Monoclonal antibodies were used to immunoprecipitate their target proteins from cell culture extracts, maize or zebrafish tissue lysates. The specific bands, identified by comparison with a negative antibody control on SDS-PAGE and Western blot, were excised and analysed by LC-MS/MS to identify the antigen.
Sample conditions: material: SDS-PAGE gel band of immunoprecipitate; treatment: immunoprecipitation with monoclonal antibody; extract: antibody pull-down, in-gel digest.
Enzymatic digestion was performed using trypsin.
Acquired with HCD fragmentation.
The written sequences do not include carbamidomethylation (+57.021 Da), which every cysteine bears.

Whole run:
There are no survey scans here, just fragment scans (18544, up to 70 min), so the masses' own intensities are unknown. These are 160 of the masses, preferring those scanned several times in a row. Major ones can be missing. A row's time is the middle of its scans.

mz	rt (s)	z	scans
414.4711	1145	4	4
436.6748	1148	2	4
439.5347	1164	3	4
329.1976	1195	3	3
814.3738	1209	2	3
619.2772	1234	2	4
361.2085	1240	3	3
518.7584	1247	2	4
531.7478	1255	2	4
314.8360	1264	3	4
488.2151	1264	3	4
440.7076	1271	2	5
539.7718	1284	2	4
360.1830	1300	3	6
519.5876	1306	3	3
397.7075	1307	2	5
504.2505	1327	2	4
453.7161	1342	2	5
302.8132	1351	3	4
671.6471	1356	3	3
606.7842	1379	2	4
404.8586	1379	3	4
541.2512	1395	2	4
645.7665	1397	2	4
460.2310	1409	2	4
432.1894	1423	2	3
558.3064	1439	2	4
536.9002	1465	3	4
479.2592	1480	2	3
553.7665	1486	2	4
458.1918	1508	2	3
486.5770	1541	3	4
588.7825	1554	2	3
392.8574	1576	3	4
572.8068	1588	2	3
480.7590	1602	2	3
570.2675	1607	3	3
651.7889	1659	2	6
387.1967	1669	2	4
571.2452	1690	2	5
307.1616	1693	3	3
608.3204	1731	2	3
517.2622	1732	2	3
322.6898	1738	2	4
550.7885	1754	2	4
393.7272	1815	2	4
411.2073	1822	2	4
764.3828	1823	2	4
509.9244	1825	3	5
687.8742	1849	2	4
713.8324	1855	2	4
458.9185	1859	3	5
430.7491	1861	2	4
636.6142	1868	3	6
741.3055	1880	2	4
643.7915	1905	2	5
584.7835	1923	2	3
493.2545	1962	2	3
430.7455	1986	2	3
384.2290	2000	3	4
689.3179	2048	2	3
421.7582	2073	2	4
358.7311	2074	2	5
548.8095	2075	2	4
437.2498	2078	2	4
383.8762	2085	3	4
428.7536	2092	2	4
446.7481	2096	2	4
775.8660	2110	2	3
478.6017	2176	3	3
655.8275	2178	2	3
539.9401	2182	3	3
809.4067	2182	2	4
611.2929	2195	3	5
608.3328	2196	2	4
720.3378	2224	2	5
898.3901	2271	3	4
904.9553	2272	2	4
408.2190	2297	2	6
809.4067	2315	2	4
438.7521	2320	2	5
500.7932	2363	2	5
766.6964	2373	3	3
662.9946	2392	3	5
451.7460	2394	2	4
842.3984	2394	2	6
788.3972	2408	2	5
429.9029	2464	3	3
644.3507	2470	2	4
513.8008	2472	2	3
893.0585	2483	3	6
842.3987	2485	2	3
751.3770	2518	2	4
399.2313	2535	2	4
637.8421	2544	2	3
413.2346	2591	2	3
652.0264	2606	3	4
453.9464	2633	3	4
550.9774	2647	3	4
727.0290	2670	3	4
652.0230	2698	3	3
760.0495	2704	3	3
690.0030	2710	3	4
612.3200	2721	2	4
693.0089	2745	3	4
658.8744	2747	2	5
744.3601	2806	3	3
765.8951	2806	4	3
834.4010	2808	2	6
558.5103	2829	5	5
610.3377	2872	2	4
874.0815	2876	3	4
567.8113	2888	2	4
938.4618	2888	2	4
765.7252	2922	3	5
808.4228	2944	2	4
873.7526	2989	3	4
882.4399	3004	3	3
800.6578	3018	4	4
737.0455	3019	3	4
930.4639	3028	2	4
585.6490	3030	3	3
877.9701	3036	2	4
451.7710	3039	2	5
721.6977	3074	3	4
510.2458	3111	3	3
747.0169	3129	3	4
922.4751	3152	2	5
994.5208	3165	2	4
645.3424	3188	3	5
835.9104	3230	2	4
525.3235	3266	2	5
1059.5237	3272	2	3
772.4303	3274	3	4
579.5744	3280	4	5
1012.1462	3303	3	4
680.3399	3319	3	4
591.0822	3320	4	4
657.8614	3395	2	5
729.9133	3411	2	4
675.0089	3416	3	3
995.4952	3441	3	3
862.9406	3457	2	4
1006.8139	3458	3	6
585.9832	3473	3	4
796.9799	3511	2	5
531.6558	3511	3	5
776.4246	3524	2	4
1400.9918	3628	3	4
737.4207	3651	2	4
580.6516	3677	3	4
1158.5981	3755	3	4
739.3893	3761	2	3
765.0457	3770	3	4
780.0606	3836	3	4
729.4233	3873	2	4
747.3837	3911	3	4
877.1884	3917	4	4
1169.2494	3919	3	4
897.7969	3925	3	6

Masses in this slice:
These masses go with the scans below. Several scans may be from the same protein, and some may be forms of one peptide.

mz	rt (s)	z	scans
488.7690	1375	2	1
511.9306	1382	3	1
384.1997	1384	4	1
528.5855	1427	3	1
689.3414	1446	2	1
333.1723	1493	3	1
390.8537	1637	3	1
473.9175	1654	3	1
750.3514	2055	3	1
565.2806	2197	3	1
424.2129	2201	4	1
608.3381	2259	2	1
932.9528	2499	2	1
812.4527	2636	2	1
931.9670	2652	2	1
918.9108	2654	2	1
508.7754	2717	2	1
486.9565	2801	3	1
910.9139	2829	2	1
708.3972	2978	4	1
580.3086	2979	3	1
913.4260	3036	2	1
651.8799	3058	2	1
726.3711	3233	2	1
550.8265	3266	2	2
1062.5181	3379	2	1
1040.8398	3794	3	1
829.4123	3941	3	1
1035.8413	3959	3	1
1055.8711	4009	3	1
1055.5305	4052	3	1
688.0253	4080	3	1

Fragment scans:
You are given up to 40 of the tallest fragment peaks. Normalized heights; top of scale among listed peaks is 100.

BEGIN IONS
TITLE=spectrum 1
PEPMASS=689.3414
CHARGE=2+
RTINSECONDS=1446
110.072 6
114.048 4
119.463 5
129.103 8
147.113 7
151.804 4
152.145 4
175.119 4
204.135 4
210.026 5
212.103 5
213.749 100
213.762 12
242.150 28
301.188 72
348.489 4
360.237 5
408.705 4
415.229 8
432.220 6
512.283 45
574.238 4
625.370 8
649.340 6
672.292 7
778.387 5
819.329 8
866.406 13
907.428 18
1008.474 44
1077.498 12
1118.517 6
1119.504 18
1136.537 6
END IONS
Top hit: AGIQTEEHPNPGK, 99%
Identified fragments:
- 301.188: y3
- 512.283: y5
- 1008.474: y9
- 242.150: b3
- 1119.504: y10-NH3
- 907.428: y8
- 866.406: b8
- 1077.498: b10
- 129.103: y1-H2O
- 415.229: y4
- 147.113: y1
- 1118.517: y10-H2O
- 649.340: y6
- 110.072: Imm-H
- 1136.537: y10
- 212.103: int. PN
- 778.387: y7
- 204.135: y2

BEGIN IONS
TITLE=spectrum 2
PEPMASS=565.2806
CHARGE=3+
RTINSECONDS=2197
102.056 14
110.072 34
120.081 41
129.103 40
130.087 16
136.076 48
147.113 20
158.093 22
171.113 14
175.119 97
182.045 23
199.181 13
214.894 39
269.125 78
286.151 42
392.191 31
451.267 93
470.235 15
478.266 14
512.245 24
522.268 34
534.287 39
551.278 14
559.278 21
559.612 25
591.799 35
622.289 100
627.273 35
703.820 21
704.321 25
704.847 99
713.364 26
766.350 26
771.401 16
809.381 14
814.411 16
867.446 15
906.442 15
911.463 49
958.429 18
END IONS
Top hit: ERPEDRPTFDYLR, 99%
Identified fragments:
- 622.289: b10 2+
- 704.847: y11 2+
- 175.119: y1
- 451.267: y3
- 269.125: b2-NH3
- 911.463: y7
- 136.076: Imm-Y
- 286.151: b2
- 120.081: Imm-F
- 534.287: y8 2+
- 591.799: y9 2+
- 627.273: b5
- 522.268: y12 3+
- 392.191: b6 2+
- 713.364: y5
- 766.350: b6-NH3
- 559.612: precursor-NH3 3+
- 704.321: b11 2+ iso1
- 512.245: b4
- 158.093: y1-NH3
- 703.820: b11 2+
- 559.278: precursor-H2O 3+
- 814.411: y6
- 470.235: y11 3+
- 102.056: a1

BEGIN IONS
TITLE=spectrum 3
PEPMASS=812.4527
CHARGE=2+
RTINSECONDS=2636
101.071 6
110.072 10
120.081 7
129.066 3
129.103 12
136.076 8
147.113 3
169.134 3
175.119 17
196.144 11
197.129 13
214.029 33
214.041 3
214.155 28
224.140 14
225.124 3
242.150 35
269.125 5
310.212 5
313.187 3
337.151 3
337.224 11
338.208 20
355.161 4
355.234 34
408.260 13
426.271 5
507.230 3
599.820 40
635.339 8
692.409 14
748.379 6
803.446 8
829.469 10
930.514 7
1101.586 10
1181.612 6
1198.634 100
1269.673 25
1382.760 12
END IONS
Top hit: QLLAPGNTHGSFLIR, 99%
Identified fragments:
- 1198.634: y11
- 599.820: y11 2+
- 242.150: b2
- 355.234: b3
- 214.155: a2
- 1269.673: y12
- 338.208: b3-NH3
- 175.119: y1
- 692.409: y6
- 224.140: b2-H2O
- 408.260: b4-H2O
- 1382.760: y13
- 337.224: b3-H2O
- 829.469: y7
- 1101.586: y10
- 110.072: Imm-H
- 635.339: y12 2+
- 803.446: precursor-H2O 2+
- 120.081: Imm-F
- 930.514: y8
- 1181.612: y11-NH3
- 101.071: a1
- 426.271: b4
- 269.125: int. PGN
- 225.124: b2-NH3
- 507.230: int. PGNTH

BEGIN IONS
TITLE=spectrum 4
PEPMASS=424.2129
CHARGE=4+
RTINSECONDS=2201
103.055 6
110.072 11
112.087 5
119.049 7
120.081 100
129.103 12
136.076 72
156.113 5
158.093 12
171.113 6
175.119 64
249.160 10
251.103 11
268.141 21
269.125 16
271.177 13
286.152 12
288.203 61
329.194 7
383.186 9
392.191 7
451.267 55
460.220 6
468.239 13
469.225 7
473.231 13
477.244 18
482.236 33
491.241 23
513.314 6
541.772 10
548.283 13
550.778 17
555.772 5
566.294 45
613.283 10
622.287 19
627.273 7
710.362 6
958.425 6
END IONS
The same neutral mass as scan 2, in a different charge state and at about the same time. Shared peaks include scan 2's b2, b5, b6 2+, b10 2+, y1 and y3.
Top hit: ERPEDRPTFDYLR, 99%
Identified fragments:
- 120.081: Imm-F
- 136.076: Imm-Y
- 175.119: y1
- 288.203: y2
- 451.267: y3
- 566.294: y4
- 482.236: b8-H2O 2+
- 491.241: b8 2+
- 268.141: b2-H2O
- 622.287: b10 2+
- 269.125: b2-NH3
- 548.283: y4-H2O
- 271.177: y2-NH3
- 286.152: b2
- 158.093: y1-NH3
- 613.283: b10-H2O 2+
- 383.186: b6-H2O 2+
- 392.191: b6 2+
- 627.273: b5
- 112.087: Imm-R-NH3
- 555.772: b9-H2O 2+

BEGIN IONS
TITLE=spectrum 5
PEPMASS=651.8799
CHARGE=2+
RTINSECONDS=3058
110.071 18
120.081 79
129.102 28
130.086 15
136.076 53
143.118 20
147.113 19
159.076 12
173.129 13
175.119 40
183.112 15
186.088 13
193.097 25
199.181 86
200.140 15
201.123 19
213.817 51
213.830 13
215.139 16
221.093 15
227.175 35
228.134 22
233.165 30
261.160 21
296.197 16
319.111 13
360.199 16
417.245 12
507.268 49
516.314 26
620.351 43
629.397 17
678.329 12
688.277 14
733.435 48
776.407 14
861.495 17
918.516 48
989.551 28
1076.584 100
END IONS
Top hit: LLSAGQLLFQGR, 99%
Identified fragments:
- 1076.584: y10
- 199.181: a2
- 120.081: Imm-F
- 507.268: y4
- 733.435: y6
- 918.516: y8
- 620.351: y5
- 175.119: y1
- 227.175: b2
- 233.165: int. LF-CO
- 989.551: y9
- 261.160: int. LF
- 201.123: int. LS
- 861.495: y7
- 360.199: y3
- 296.197: b3-H2O
- 183.112: int. LS-H2O
- 186.088: int. GQ
- 173.129: int. LS-CO
- 159.076: int. SA

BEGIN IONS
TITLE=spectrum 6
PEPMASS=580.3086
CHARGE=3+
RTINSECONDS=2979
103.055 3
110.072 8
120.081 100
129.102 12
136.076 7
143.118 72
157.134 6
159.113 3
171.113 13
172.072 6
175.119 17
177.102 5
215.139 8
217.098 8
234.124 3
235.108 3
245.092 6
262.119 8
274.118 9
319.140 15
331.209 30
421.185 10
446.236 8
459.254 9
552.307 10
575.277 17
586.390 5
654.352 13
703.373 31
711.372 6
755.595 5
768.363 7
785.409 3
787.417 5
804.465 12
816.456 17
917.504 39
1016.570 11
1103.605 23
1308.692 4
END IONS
Top hit: GIFNGFSVTLKEDGVR, 99%
Identified fragments:
- 120.081: Imm-F
- 143.118: a2
- 917.504: y8
- 703.373: y6
- 331.209: y3
- 1103.605: y10
- 816.456: y7
- 175.119: y1
- 575.277: y5
- 319.140: int. FNG
- 654.352: y12 2+
- 171.113: b2
- 1016.570: y9
- 552.307: y10 2+
- 459.254: y8 2+
- 217.098: int. FS-H2O
- 446.236: y4
- 262.119: int. FN
- 215.139: int. TL
- 172.072: int. NG
- 711.372: y13 2+
- 234.124: int. FN-CO
- 235.108: int. FS

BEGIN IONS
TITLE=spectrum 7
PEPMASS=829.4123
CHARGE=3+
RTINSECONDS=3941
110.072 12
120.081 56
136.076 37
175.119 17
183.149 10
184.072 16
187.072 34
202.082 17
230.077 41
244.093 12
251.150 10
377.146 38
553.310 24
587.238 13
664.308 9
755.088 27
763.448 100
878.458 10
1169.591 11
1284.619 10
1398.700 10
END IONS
Top hit: NDFAFMLHLIDQYDPLYSKR, 90%
Identified fragments:
- 763.448: y6
- 120.081: Imm-F
- 230.077: b2
- 377.146: b3
- 136.076: Imm-Y
- 553.310: y4
- 175.119: y1
- 202.082: a2
- 244.093: int. DQ
- 110.072: Imm-H
- 1169.591: y9
- 251.150: int. LH
- 1284.619: y10

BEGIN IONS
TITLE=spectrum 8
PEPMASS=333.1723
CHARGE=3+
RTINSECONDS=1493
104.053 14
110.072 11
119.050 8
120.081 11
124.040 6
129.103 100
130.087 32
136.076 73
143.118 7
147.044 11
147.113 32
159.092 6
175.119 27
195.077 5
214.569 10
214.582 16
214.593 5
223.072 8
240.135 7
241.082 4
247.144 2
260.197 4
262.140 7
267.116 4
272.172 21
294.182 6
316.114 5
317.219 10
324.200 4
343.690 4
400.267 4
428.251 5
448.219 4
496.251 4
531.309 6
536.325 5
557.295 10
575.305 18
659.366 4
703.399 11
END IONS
Top hit: MYKEEGLK, 99%
Identified fragments:
- 129.103: y1-H2O
- 136.076: Imm-Y
- 147.113: y1
- 130.087: y1-NH3
- 575.305: y5
- 104.053: Imm-M
- 703.399: y6
- 317.219: y3
- 557.295: y5-H2O
- 428.251: y4-H2O
- 316.114: int. EEG
- 267.116: a2
- 260.197: y2
- 343.690: y6-NH3 2+

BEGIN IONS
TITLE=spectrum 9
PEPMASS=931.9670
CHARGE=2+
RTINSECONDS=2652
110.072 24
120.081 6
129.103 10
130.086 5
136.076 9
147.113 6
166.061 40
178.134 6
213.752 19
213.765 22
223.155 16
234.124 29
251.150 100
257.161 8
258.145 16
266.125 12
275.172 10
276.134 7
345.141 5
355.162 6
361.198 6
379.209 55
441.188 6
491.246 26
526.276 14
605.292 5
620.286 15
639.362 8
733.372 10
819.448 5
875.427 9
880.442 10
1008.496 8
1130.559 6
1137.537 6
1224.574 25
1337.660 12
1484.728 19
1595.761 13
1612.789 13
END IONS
Top hit: IHQFLSEQFLESEQK, 99%
Identified fragments:
- 251.150: b2
- 379.209: b3
- 491.246: y4
- 1224.574: y10
- 110.072: Imm-H
- 1484.728: y12
- 258.145: y2-NH3
- 223.155: a2
- 620.286: y5
- 526.276: b4
- 1612.789: y13
- 1595.761: y13-NH3
- 1337.660: y11
- 266.125: int. HQ
- 733.372: y6
- 880.442: y7
- 129.103: y1-H2O
- 275.172: y2
- 875.427: y14 2+
- 639.362: b5
- 1008.496: y8
- 257.161: y2-H2O
- 276.134: int. QF
- 1130.559: b9
- 1137.537: y9
- 147.113: y1
- 120.081: Imm-F
- 361.198: b3-H2O
- 130.086: y1-NH3
- 345.141: int. SEQ

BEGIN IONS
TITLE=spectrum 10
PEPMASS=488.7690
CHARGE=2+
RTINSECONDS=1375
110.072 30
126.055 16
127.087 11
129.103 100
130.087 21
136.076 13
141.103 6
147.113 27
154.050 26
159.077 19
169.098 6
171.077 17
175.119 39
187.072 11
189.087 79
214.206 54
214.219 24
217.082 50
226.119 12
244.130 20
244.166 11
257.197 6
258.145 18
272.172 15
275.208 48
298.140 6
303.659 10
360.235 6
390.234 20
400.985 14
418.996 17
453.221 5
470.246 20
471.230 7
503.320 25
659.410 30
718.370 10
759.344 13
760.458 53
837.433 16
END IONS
Top hit: SETGVLDKK, 99%
Identified fragments:
- 129.103: y1-H2O
- 189.087: a2
- 760.458: y7
- 217.082: b2
- 275.208: y2
- 659.410: y6
- 147.113: y1
- 503.320: y4
- 130.087: y1-NH3
- 390.234: y3
- 258.145: int. TGV
- 257.197: y2-H2O

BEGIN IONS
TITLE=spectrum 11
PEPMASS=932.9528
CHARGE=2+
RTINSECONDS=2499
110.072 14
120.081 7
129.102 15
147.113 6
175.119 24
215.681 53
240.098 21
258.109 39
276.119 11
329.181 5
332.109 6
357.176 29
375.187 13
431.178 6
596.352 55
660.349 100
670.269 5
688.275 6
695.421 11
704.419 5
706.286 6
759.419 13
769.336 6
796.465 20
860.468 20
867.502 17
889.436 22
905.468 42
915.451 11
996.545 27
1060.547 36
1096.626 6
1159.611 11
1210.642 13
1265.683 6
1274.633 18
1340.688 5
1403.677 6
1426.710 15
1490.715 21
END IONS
Top hit: SSTVSEDVEATVPM[+15.9949]LQR, 99%
Identified fragments:
- 660.349: y5
- 596.352: y5-CH4SO
- 258.109: b3-H2O
- 1060.547: y9
- 357.176: b4-H2O
- 996.545: y9-CH4SO
- 175.119: y1
- 889.436: y16 2+
- 1490.715: y13
- 860.468: y7
- 796.465: y7-CH4SO
- 1274.633: y11
- 867.502: y8-CH4SO
- 1426.710: y13-CH4SO
- 1210.642: y11-CH4SO
- 375.187: b4
- 759.419: y6
- 1159.611: y10
- 695.421: y6-CH4SO
- 276.119: b3
- 706.286: b7
- 431.178: int. VSED
- 332.109: int. SED
- 1403.677: y12
- 688.275: b7-H2O

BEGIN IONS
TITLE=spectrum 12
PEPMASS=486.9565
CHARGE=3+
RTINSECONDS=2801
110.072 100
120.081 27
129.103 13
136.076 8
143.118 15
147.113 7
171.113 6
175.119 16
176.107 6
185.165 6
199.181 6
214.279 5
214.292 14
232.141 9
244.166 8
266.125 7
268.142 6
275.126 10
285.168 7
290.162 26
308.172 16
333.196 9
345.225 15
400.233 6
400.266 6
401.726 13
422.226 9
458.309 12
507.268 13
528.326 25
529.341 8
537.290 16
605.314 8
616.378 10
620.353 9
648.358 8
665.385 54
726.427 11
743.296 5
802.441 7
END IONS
Compared with scan 5, this peptide measures about 156.10 Da heavier. Shared peaks include that scan's y1, y4 and y5.
Top hit: RLLSAGQLLFQGR, 90%
Identified fragments:
- 120.081: Imm-F
- 175.119: y1
- 507.268: y4
- 726.427: b7
- 232.141: y2
- 620.353: y5

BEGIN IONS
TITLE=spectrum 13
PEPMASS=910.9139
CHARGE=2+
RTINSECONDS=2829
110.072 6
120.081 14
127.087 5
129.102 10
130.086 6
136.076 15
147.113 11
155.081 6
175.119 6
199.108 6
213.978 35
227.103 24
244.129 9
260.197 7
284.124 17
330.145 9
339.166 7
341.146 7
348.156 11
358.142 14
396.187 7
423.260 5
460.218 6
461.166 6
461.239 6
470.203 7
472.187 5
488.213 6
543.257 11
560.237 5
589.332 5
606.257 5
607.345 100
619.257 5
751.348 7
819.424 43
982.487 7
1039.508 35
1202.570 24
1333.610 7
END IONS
Top hit: FGGPEMYGYPDPSYLK, 99%
Identified fragments:
- 607.345: y5
- 819.424: y7
- 1039.508: y9
- 1202.570: y10
- 227.103: int. PE
- 284.124: int. GPE
- 136.076: Imm-Y
- 120.081: Imm-F
- 358.142: int. PEM
- 348.156: int. PSY
- 147.113: y1
- 129.102: y1-H2O
- 330.145: int. PSY-H2O
- 982.487: y8
- 341.146: int. GGPE
- 470.203: b5-H2O
- 1333.610: y11
- 260.197: y2
- 155.081: int. GP
- 461.239: int. PSYL
- 488.213: b5
- 199.108: int. PE-CO
- 130.086: y1-NH3
- 460.218: a5
- 423.260: y3
- 560.237: int. PDPSY
- 619.257: b6
- 589.332: y5-H2O
- 127.087: int. GP-CO

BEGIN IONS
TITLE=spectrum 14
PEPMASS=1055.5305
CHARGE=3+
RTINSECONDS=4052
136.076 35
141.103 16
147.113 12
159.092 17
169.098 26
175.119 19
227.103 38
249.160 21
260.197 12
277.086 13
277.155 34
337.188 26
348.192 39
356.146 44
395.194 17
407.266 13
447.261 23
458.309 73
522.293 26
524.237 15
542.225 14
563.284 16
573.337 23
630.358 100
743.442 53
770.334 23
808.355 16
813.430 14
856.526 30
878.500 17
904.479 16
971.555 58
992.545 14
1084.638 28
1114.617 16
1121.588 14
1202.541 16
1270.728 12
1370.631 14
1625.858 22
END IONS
Top hit: LYAVVTQEPIYIITEYM[+15.9949]ENGSLVDFLK, 90%
Identified fragments:
- 348.192: b3
- 136.076: Imm-Y
- 277.155: b2
- 522.293: y4
- 447.261: b4
- 249.160: a2
- 878.500: y8
- 904.479: b8
- 1114.617: b10
- 992.545: y9
- 1121.588: y10
- 407.266: y3
- 147.113: y1
- 260.197: y2

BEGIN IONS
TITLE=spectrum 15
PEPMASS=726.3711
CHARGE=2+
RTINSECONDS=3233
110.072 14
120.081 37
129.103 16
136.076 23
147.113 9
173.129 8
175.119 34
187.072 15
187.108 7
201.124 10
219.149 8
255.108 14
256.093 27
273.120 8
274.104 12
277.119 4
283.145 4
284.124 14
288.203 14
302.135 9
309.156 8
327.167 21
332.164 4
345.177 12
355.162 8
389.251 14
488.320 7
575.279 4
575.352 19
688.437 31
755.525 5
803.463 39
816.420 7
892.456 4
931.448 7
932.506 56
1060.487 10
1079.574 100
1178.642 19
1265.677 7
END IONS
Top hit: GESVTDGTLANFLK, 90%
Identified fragments:
- 1079.574: y10
- 120.081: Imm-F
- 256.093: b3-H2O
- 1178.642: y11
- 129.103: y1-H2O
- 187.072: b2
- 274.104: b3
- 147.113: y1
- 355.162: b4-H2O
- 1265.677: y12
Likely interfering peptide: ANSVFEDLSVTLR, 2+, precursor 725.88. Ions: y1 175.119, b3 273.120, y2 288.203, y3 389.251, y4 488.320, y5 575.352, y6 688.437, y7 803.463, y8 932.506

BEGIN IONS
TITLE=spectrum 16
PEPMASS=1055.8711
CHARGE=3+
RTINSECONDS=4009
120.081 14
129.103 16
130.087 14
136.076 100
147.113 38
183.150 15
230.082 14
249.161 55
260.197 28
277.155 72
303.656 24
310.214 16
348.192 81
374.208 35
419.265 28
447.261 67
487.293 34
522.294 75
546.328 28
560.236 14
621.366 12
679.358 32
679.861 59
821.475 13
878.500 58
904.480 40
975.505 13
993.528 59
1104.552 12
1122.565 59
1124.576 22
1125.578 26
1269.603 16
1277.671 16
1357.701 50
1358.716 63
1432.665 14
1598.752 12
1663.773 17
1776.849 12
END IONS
Compared with scan 14, the neutral mass is about 1.02 Da heavier. The peaks in common include that scan's b2, b3, b4, b8, y1, y2, y4 and y8.
Top hit: LYAVVTQEPIYIITEYM[+15.9949]EN[+0.9840]GSLVDFLK, 99%
Identified fragments:
- 136.076: Imm-Y
- 348.192: b3
- 522.294: y4
- 277.155: b2
- 447.261: b4
- 993.528: y9
- 1122.565: y10
- 878.500: y8
- 249.161: a2
- 904.480: b8
- 147.113: y1
- 374.208: int. PIY
- 487.293: int. PIYI
- 419.265: a4
- 260.197: y2
- 546.328: b5
- 129.103: y1-H2O
- 1269.603: y11
- 1277.671: b11
- 120.081: Imm-F
- 130.087: y1-NH3
- 1432.665: y12
- 821.475: y7
- 1104.552: y10-H2O
- 1598.752: y14-CH4SO
- 621.366: y5

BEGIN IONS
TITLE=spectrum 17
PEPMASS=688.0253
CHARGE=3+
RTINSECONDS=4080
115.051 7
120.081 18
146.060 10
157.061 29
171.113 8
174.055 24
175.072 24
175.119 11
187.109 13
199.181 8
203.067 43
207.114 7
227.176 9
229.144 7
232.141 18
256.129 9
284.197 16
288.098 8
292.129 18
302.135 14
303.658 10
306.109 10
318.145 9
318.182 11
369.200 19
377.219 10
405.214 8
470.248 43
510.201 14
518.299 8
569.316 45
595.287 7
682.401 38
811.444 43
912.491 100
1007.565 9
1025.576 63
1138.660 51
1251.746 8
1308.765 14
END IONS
Top hit: SDVW[+31.9898]SFGILLTEIVTHGR, 85%; alternatively anything else, 15%
Identified fragments:
- 912.491: y8
- 1025.576: y9
- 1138.660: y10
- 569.316: y5
- 470.248: y4
- 203.067: b2
- 811.444: y7
- 682.401: y6
- 175.072: a2
- 369.200: y3
- 232.141: y2
- 292.129: int. SFG
- 120.081: Imm-F
- 284.197: int. GIL
- 1308.765: y12
- 302.135: b3
- 510.201: int. W[+31.9898]SFG
- 175.119: y1
- 318.182: int. FGI
- 306.109: int. W[+31.9898]S
- 227.176: int. IL
- 318.145: int. VW[+31.9898]
- 1007.565: y9-H2O
- 199.181: int. IL-CO
- 405.214: int. SFGI
- 171.113: int. GI
- 1251.746: y11
- 288.098: int. W[+31.9898]S-H2O

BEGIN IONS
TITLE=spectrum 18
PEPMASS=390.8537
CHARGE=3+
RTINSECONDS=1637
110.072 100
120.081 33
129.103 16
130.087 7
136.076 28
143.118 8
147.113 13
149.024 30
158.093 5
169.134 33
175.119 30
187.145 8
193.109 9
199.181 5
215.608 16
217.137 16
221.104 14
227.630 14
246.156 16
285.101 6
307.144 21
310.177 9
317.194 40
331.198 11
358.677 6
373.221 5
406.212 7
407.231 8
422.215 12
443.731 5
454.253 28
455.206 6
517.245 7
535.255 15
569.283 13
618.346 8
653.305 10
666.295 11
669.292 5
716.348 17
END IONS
Top hit: HM[+15.9949]GLFDHAAR, 99%
Identified fragments:
- 110.072: Imm-H
- 317.194: y3
- 120.081: Imm-F
- 175.119: y1
- 454.253: y4
- 716.348: y6
- 246.156: y2
- 221.104: b2-CH4SO
- 227.630: y4 2+
- 569.283: y5
- 653.305: b6-CH4SO
- 517.245: y9 2+
- 406.212: y7-H2O 2+
- 455.206: b4
- 358.677: y6 2+
- 285.101: b2
- 443.731: y8 2+
- 158.093: y1-NH3

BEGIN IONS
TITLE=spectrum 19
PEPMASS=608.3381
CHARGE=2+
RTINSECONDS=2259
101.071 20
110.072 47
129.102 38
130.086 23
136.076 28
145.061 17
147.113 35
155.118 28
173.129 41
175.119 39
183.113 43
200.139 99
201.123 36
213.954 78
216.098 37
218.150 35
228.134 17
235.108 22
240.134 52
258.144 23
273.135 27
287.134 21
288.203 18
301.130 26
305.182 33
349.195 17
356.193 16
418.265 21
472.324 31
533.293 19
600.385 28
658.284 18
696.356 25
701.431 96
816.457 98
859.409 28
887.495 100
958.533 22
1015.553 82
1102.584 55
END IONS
Top hit: LSGAADTQALLR, 99%
Identified fragments:
- 887.495: y8
- 816.457: y7
- 701.431: y6
- 1015.553: y10
- 1102.584: y11
- 240.134: b3-H2O
- 183.113: b2-H2O
- 173.129: a2
- 175.119: y1
- 216.098: int. SGA
- 201.123: b2
- 472.324: y4
- 600.385: y5
- 258.144: b3
- 958.533: y9
- 287.134: int. SGAA
- 101.071: Imm-Q
- 288.203: y2
- 145.061: int. SG

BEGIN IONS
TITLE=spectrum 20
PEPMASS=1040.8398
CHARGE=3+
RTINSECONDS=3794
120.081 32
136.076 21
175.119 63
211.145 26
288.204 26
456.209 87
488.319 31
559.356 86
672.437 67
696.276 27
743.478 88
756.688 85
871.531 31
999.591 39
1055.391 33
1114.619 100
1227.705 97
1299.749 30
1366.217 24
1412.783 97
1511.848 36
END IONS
Top hit: M[+15.9949]DGGRYPDM[+15.9949]PTAADVVNALDQQALASILR, 99%
Identified fragments:
- 1114.619: y10
- 1227.705: y11
- 1412.783: y13
- 743.478: y7
- 456.209: int. PTAAD
- 559.356: y5
- 672.437: y6
- 175.119: y1
- 999.591: y9
- 1511.848: y14
- 1055.391: b9
- 488.319: y4
- 871.531: y8
- 696.276: b6
- 288.204: y2
- 136.076: Imm-Y

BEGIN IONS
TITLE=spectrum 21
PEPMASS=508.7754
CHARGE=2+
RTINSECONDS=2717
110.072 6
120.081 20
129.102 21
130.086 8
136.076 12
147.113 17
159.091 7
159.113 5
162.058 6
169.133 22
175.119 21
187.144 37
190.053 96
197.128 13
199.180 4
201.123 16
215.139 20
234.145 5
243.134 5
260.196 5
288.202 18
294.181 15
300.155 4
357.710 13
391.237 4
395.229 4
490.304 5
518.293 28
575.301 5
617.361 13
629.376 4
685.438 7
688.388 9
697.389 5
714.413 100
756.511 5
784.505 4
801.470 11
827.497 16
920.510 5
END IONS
Top hit: [+42.0106]-M[+15.9949]IPVTELR, 99%
Identified fragments:
- 714.413: y6
- 190.053: b1
- 518.293: y4
- 169.133: int. PV-CO
- 175.119: y1
- 215.139: int. EL-CO
- 288.202: y2
- 201.123: int. VT
- 827.497: y7
- 197.128: int. PV
- 617.361: y5
- 357.710: y6 2+
- 162.058: a1
- 697.389: y6-NH3
- 243.134: int. EL

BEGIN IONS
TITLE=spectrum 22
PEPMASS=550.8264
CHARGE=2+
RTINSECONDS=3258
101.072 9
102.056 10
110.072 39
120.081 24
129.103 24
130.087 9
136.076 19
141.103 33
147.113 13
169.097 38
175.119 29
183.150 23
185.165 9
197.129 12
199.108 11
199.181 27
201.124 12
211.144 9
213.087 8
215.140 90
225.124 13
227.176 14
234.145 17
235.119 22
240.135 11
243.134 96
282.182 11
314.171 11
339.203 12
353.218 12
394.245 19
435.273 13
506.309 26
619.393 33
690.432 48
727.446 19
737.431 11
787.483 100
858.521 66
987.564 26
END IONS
Top hit: IEAPALAFLR, 99%
Identified fragments:
- 787.483: y7
- 243.134: b2
- 215.140: a2
- 858.521: y8
- 690.432: y6
- 169.097: int. AP
- 141.103: int. AP-CO
- 619.393: y5
- 175.119: y1
- 506.309: y4
- 987.564: y9
- 120.081: Imm-F
- 394.245: y7 2+
- 435.273: y3
- 225.124: b2-H2O
- 353.218: int. APAL
- 282.182: int. PAL
- 240.135: int. APA
- 314.171: b3
- 102.056: Imm-E

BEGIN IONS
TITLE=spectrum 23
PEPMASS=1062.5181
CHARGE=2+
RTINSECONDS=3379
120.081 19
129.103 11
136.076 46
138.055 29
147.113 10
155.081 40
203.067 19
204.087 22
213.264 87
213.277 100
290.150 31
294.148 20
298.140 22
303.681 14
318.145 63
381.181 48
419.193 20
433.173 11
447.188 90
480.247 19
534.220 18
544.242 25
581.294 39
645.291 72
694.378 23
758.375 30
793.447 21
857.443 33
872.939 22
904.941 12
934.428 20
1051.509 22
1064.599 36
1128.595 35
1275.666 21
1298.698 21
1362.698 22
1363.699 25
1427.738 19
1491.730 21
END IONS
Top hit: DSLPGYESFGTIVITYSM[+15.9949]K, 99%
Identified fragments:
- 447.188: int. PGYE
- 645.291: y5
- 318.145: int. PGY
- 381.181: y3
- 136.076: Imm-Y
- 581.294: y5-CH4SO
- 1064.599: y10-CH4SO
- 1128.595: y10
- 857.443: y7
- 758.375: y6
- 1363.699: y12 iso1
- 544.242: y4
- 694.378: y6-CH4SO
- 298.140: b3-H2O
- 872.939: y16-CH4SO 2+
- 1362.698: y12
- 1491.730: y13
- 1275.666: y11
- 793.447: y7-CH4SO
- 1298.698: y12-CH4SO
- 294.148: y2
- 480.247: y4-CH4SO
- 120.081: Imm-F
- 1427.738: y13-CH4SO
- 203.067: b2
- 534.220: int. PGYES
- 904.941: y16 2+
- 129.103: y1-H2O
- 147.113: y1

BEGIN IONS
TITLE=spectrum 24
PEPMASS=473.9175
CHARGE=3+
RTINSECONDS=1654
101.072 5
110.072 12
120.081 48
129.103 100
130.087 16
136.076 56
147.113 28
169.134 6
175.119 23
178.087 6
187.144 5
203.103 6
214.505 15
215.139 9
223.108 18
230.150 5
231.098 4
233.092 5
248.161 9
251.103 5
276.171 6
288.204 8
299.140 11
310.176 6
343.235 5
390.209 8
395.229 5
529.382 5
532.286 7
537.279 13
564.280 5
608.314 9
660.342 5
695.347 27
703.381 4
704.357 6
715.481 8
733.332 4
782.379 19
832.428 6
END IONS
Top hit: FKQELNHQFTK, 99%
Identified fragments:
- 129.103: y1-H2O
- 120.081: Imm-F
- 147.113: y1
- 130.087: y1-NH3
- 110.072: Imm-H
- 248.161: y2
- 276.171: b2
- 101.072: Imm-Q
- 395.229: y3
- 564.280: y9-NH3 2+
- 660.342: y5
- 230.150: y2-H2O
Likely interfering peptide: YSSAFTNR, 2+, precursor 473.23. Ions: y1 175.119, b2 251.103, y3 390.209, y4 537.279, y5 608.314, y6 695.347, y7 782.379

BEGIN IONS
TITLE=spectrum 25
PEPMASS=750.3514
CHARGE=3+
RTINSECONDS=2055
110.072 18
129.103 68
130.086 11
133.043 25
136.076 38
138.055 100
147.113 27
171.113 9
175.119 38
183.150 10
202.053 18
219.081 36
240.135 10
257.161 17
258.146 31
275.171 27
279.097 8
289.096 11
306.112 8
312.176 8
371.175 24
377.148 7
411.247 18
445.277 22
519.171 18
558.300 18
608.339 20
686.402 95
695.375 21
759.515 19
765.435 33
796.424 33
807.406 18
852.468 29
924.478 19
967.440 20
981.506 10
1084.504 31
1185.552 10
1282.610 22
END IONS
Top hit: AM[+15.9949]SYKPICPTCQTSYGIQK, 99%
Identified fragments:
- 129.103: y1-H2O
- 136.076: Imm-Y
- 219.081: b2
- 796.424: y7
- 258.146: y2-NH3
- 1084.504: y9
- 275.171: y2
- 147.113: y1
- 133.043: Imm-C(cam)
- 371.175: int. PIC
- 445.277: y4
- 1282.610: y11
- 695.375: y6
- 608.339: y5
- 967.440: b8
- 924.478: y8
- 519.171: int. CPTC
- 807.406: b7
- 257.161: y2-H2O
- 130.086: y1-NH3
- 1185.552: y10
- 306.112: b3

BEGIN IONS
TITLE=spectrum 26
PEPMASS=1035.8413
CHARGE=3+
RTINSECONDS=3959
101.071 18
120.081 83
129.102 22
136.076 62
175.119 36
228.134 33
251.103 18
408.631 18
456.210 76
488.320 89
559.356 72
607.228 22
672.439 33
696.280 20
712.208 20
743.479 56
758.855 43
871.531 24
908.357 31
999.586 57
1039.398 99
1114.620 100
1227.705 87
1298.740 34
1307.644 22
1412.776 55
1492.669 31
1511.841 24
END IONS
Top hit: M[+15.9949]DGGRYPDMPTAADVVNALDQQALASILR selected as M+1, 98%
Identified fragments:
- 1114.620: y10
- 1039.398: b9
- 488.320: y4
- 1227.705: y11
- 456.210: int. PTAAD
- 559.356: y5
- 136.076: Imm-Y
- 999.586: y9
- 743.479: y7
- 1412.776: y13
- 175.119: y1
- 1298.740: y12
- 672.439: y6
- 908.357: b8
- 1511.841: y14
- 871.531: y8
- 696.280: b6
- 101.071: Imm-Q

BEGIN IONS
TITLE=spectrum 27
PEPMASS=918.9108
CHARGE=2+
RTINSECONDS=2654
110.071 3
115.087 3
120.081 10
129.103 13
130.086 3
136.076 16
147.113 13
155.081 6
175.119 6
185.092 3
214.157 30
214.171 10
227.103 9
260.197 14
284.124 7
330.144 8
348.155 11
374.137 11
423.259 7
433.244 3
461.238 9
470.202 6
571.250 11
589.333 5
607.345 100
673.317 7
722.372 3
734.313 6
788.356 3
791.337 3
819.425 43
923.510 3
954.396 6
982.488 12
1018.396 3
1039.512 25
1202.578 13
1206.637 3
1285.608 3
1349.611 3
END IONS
Against scan 13, the neutral mass is about 15.99 Da heavier. Recurring here: that scan's y1, y2, y3, y5, y7, y8, y9 and y10. Shifted by that mass: scan 13's y11 to 1349.611.
Top hit: FGGPEM[+15.9949]YGYPDPSYLK, 99%
Identified fragments:
- 607.345: y5
- 819.425: y7
- 1039.512: y9
- 136.076: Imm-Y
- 260.197: y2
- 147.113: y1
- 1202.578: y10
- 129.103: y1-H2O
- 982.488: y8
- 348.155: int. PSY
- 571.250: b6-CH4SO
- 374.137: int. PEM[+15.9949]
- 120.081: Imm-F
- 227.103: int. PE
- 461.238: int. PSYL
- 330.144: int. PSY-H2O
- 284.124: int. GPE
- 423.259: y3
- 673.317: int. PDPSYL
- 155.081: int. GP
- 734.313: b7-CH4SO
- 954.396: b9-CH4SO
- 470.202: b5-H2O
- 589.333: y5-H2O
- 185.092: int. PS
- 130.086: y1-NH3
- 1349.611: y11
- 788.356: y13 2+
- 1285.608: y11-CH4SO
- 1018.396: b9
- 722.372: y6
- 791.337: b8-CH4SO

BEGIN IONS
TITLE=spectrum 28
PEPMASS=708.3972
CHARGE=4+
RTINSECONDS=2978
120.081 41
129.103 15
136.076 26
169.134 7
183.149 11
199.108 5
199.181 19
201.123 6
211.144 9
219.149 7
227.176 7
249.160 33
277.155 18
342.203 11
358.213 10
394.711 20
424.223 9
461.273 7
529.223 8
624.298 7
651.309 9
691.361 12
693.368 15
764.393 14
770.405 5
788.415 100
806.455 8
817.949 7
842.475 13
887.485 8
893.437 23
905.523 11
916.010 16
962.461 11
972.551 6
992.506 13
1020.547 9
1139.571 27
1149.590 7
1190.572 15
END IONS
Top hit: KGEHQILVDEKPVPIFLVPTENSIK, 90%
Identified fragments:
- 788.415: y7
- 120.081: Imm-F
- 394.711: y7 2+
- 199.181: int. IL-CO
- 916.010: b16 2+
- 693.368: b6
- 129.103: y1-H2O
- 842.475: b15 2+
- 691.361: y6
- 183.149: int. PI-CO
- 905.523: b8
- 358.213: int. PIF
- 211.144: int. PI
- 1020.547: b9
- 529.223: int. PTENS
- 887.485: y8
- 806.455: b7
- 461.273: y4
- 227.176: int. IL
- 1149.590: b10
- 201.123: int. SI
- 972.551: b17 2+
- 770.405: y7-H2O
- 199.108: int. PT

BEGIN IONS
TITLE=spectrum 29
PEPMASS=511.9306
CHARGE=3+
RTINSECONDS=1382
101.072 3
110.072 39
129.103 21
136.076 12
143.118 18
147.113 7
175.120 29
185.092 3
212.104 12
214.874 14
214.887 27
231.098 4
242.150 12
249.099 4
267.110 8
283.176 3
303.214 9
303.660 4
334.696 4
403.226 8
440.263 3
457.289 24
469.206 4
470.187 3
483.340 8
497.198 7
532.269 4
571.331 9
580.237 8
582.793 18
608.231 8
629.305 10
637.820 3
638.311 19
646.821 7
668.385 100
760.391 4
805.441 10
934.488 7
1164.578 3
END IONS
Against scan 1, this peptide measures about 156.10 Da heavier. The peaks in common include that scan's b3. Moved by the same mass: that scan's y1 to 303.214 (y2 here), y3 to 457.289 (y4 here), y4 to 571.331 (y5 here), y5 to 668.385 (y6 here), y6 to 805.441 (y7 here).
Top hit: AGIQTEEHPNPGKR, 99%
Identified fragments:
- 668.385: y6
- 110.072: Imm-H
- 175.120: y1
- 457.289: y4
- 638.311: y11-NH3 2+
- 582.793: y10 2+
- 242.150: b3
- 212.104: int. PN
- 805.441: y7
- 303.214: y2
- 571.331: y5
- 267.110: int. EH
- 403.226: y7 2+
- 934.488: y8
- 497.198: int. TEEH
- 646.821: y11 2+
- 532.269: y9 2+
- 334.696: y6 2+
- 231.098: int. TE
- 249.099: int. EH-H2O
- 101.072: a2
- 637.820: y11-H2O 2+
- 440.263: y4-NH3
- 283.176: int. PGK
- 1164.578: y10

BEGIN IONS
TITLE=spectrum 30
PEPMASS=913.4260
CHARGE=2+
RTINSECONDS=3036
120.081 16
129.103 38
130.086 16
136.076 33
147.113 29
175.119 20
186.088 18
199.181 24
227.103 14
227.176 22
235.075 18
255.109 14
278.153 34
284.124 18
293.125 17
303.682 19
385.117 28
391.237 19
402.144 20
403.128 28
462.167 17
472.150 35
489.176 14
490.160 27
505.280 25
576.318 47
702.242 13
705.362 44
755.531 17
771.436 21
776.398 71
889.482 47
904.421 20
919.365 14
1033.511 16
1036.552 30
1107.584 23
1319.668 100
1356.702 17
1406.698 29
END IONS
Top hit: QGSM[+15.9949]SPDAFLAEANLMK, 99%
Identified fragments:
- 1319.668: y12
- 776.398: y7
- 889.482: y8
- 576.318: y5
- 705.362: y6
- 129.103: y1-H2O
- 278.153: y2
- 1036.552: y9
- 147.113: y1
- 1406.698: y13
- 403.128: b4-NH3
- 490.160: b5-NH3
- 505.280: y4
- 1107.584: y10
- 904.421: precursor-H2O 2+
- 402.144: b4-H2O
- 391.237: y3
- 235.075: int. SM[+15.9949]
- 284.124: int. PDA
- 186.088: b2
- 120.081: Imm-F
- 130.086: y1-NH3
- 489.176: b5-H2O
- 255.109: b3-H2O
- 919.365: b9-H2O
- 702.242: b7-NH3

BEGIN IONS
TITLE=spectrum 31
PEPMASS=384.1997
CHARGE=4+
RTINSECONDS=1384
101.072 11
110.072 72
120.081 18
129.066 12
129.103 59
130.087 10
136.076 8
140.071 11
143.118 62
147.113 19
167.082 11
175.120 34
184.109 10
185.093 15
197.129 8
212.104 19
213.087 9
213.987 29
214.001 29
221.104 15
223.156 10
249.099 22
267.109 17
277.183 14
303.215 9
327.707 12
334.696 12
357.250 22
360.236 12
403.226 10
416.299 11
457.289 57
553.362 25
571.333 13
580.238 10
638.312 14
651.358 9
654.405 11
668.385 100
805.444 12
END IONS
Same neutral mass as scan 29, in a different charge state and at about the same time. Shared peaks include that scan's y1, y2, y4, y5, y6, y6 2+, y7 and y7 2+.
Top hit: AGIQTEEHPNPGKR, 99%
Identified fragments:
- 668.385: y6
- 110.072: Imm-H
- 457.289: y4
- 175.120: y1
- 249.099: int. EH-H2O
- 212.104: int. PN
- 267.109: int. EH
- 638.312: y11-NH3 2+
- 571.333: y5
- 129.066: b2
- 334.696: y6 2+
- 805.444: y7
- 360.236: y3
- 101.072: a2
- 403.226: y7 2+
- 184.109: int. PN-CO
- 303.215: y2
- 651.358: y6-NH3

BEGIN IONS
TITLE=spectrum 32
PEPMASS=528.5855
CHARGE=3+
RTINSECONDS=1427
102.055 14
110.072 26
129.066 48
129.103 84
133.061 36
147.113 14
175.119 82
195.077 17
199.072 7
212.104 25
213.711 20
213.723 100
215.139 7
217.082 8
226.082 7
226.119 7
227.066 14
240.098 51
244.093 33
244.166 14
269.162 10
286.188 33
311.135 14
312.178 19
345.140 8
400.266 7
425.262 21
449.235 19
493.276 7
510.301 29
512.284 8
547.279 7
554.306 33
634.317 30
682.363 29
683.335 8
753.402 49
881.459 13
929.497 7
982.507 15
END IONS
Top hit: EQTDQTQAQELHR, 99%
Identified fragments:
- 175.119: y1
- 240.098: b2-H2O
- 753.402: y6
- 554.306: y4
- 682.363: y5
- 110.072: Imm-H
- 425.262: y3
- 312.178: y2
- 982.507: y8
- 102.055: a1
- 881.459: y7
- 345.140: int. QTD

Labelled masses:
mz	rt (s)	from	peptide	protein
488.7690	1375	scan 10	SETGVLDKK	LRRC8A
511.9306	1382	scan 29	AGIQTEEHPNPGKR	DTX3L
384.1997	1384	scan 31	AGIQTEEHPNPGKR	DTX3L
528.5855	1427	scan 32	EQTDQTQAQELHR	METTL15
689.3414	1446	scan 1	AGIQTEEHPNPGK	DTX3L
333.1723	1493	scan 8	MYKEEGLK	SLC25A3
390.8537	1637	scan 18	HM[+15.9949]GLFDHAAR	IDH3A
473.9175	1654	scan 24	FKQELNHQFTK	DTX3L
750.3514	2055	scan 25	AM[+15.9949]SYKPICPTCQTSYGIQK	DTX3L
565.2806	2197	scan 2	ERPEDRPTFDYLR	LCK
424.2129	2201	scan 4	ERPEDRPTFDYLR	LCK
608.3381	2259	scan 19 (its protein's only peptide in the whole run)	LSGAADTQALLR	CD3D (rests on one peptide)
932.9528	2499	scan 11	SSTVSEDVEATVPM[+15.9949]LQR	LRRC8A
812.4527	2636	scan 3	QLLAPGNTHGSFLIR	LCK
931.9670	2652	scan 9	IHQFLSEQFLESEQK	DTX3L
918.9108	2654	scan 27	FGGPEM[+15.9949]YGYPDPSYLK	DTX3L
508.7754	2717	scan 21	[+42.0106]-M[+15.9949]IPVTELR	LRRC8A
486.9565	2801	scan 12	RLLSAGQLLFQGR	MPV17L2
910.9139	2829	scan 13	FGGPEMYGYPDPSYLK	DTX3L
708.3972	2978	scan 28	KGEHQILVDEKPVPIFLVPTENSIK	DTX3L
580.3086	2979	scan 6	GIFNGFSVTLKEDGVR	SLC25A3
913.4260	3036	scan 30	QGSM[+15.9949]SPDAFLAEANLMK	LCK
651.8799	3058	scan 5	LLSAGQLLFQGR	MPV17L2
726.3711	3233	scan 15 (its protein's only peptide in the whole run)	GESVTDGTLANFLK	dihydrolipoyllysine-residue succinyltransferase (A0A3L6G8C4) (rests on one peptide)
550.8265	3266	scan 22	IEAPALAFLR	LRRC8A
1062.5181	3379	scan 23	DSLPGYESFGTIVITYSM[+15.9949]K	DTX3L
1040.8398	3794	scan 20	M[+15.9949]DGGRYPDM[+15.9949]PTAADVVNALDQQALASILR	METTL15
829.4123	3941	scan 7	NDFAFMLHLIDQYDPLYSKR	LRRC8A
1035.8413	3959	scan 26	M[+15.9949]DGGRYPDMPTAADVVNALDQQALASILR selected as M+1	METTL15
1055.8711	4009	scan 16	LYAVVTQEPIYIITEYM[+15.9949]EN[+0.9840]GSLVDFLK	LCK
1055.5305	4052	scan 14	LYAVVTQEPIYIITEYM[+15.9949]ENGSLVDFLK	LCK
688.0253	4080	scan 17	SDVW[+31.9898]SFGILLTEIVTHGR	LCK

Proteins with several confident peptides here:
- Scans 1, 9, 13, 23, 24, 25, 27, 28, 29 and 31: 8 peptides of E3 ubiquitin-protein ligase DTX3L (DTX3L, Q8TDB6, Homo sapiens). These scans cover residues 70-94, 184-198, 321-331, 589-607, 622-654 and 713-728 of its 740 residues.
- Scans 2, 3, 4, 14, 16, 17 and 30: 5 peptides of Tyrosine-protein kinase Lck (LCK, P06239, Homo sapiens). These scans cover residues 140-154, 277-293, 303-329, 421-438 and 479-491 of its 509 residues.
- Scans 5 and 12: 2 peptides of Mpv17-like protein 2 (MPV17L2, Q567V2, Homo sapiens). These scans cover residues 11-23 of its 206 residues.
- Scans 6 and 8: 2 peptides of Solute carrier family 25 member 3 (SLC25A3, Q00325, Homo sapiens). These scans cover residues 102-117 and 207-214 of its 362 residues.
- Scans 7, 10, 11, 21 and 22: 5 peptides of Volume-regulated anion channel subunit LRRC8A (LRRC8A, Q8IWT6, Homo sapiens). These scans cover residues 1-8, 198-214, 227-235, 370-389 and 483-492 of its 810 residues.
- Scans 20, 26 and 32: 2 peptides of 12S rRNA N(4)-cytidine methyltransferase METTL15 (METTL15, A6NJ78, Homo sapiens). These scans cover residues 47-59 and 196-224 of its 407 residues.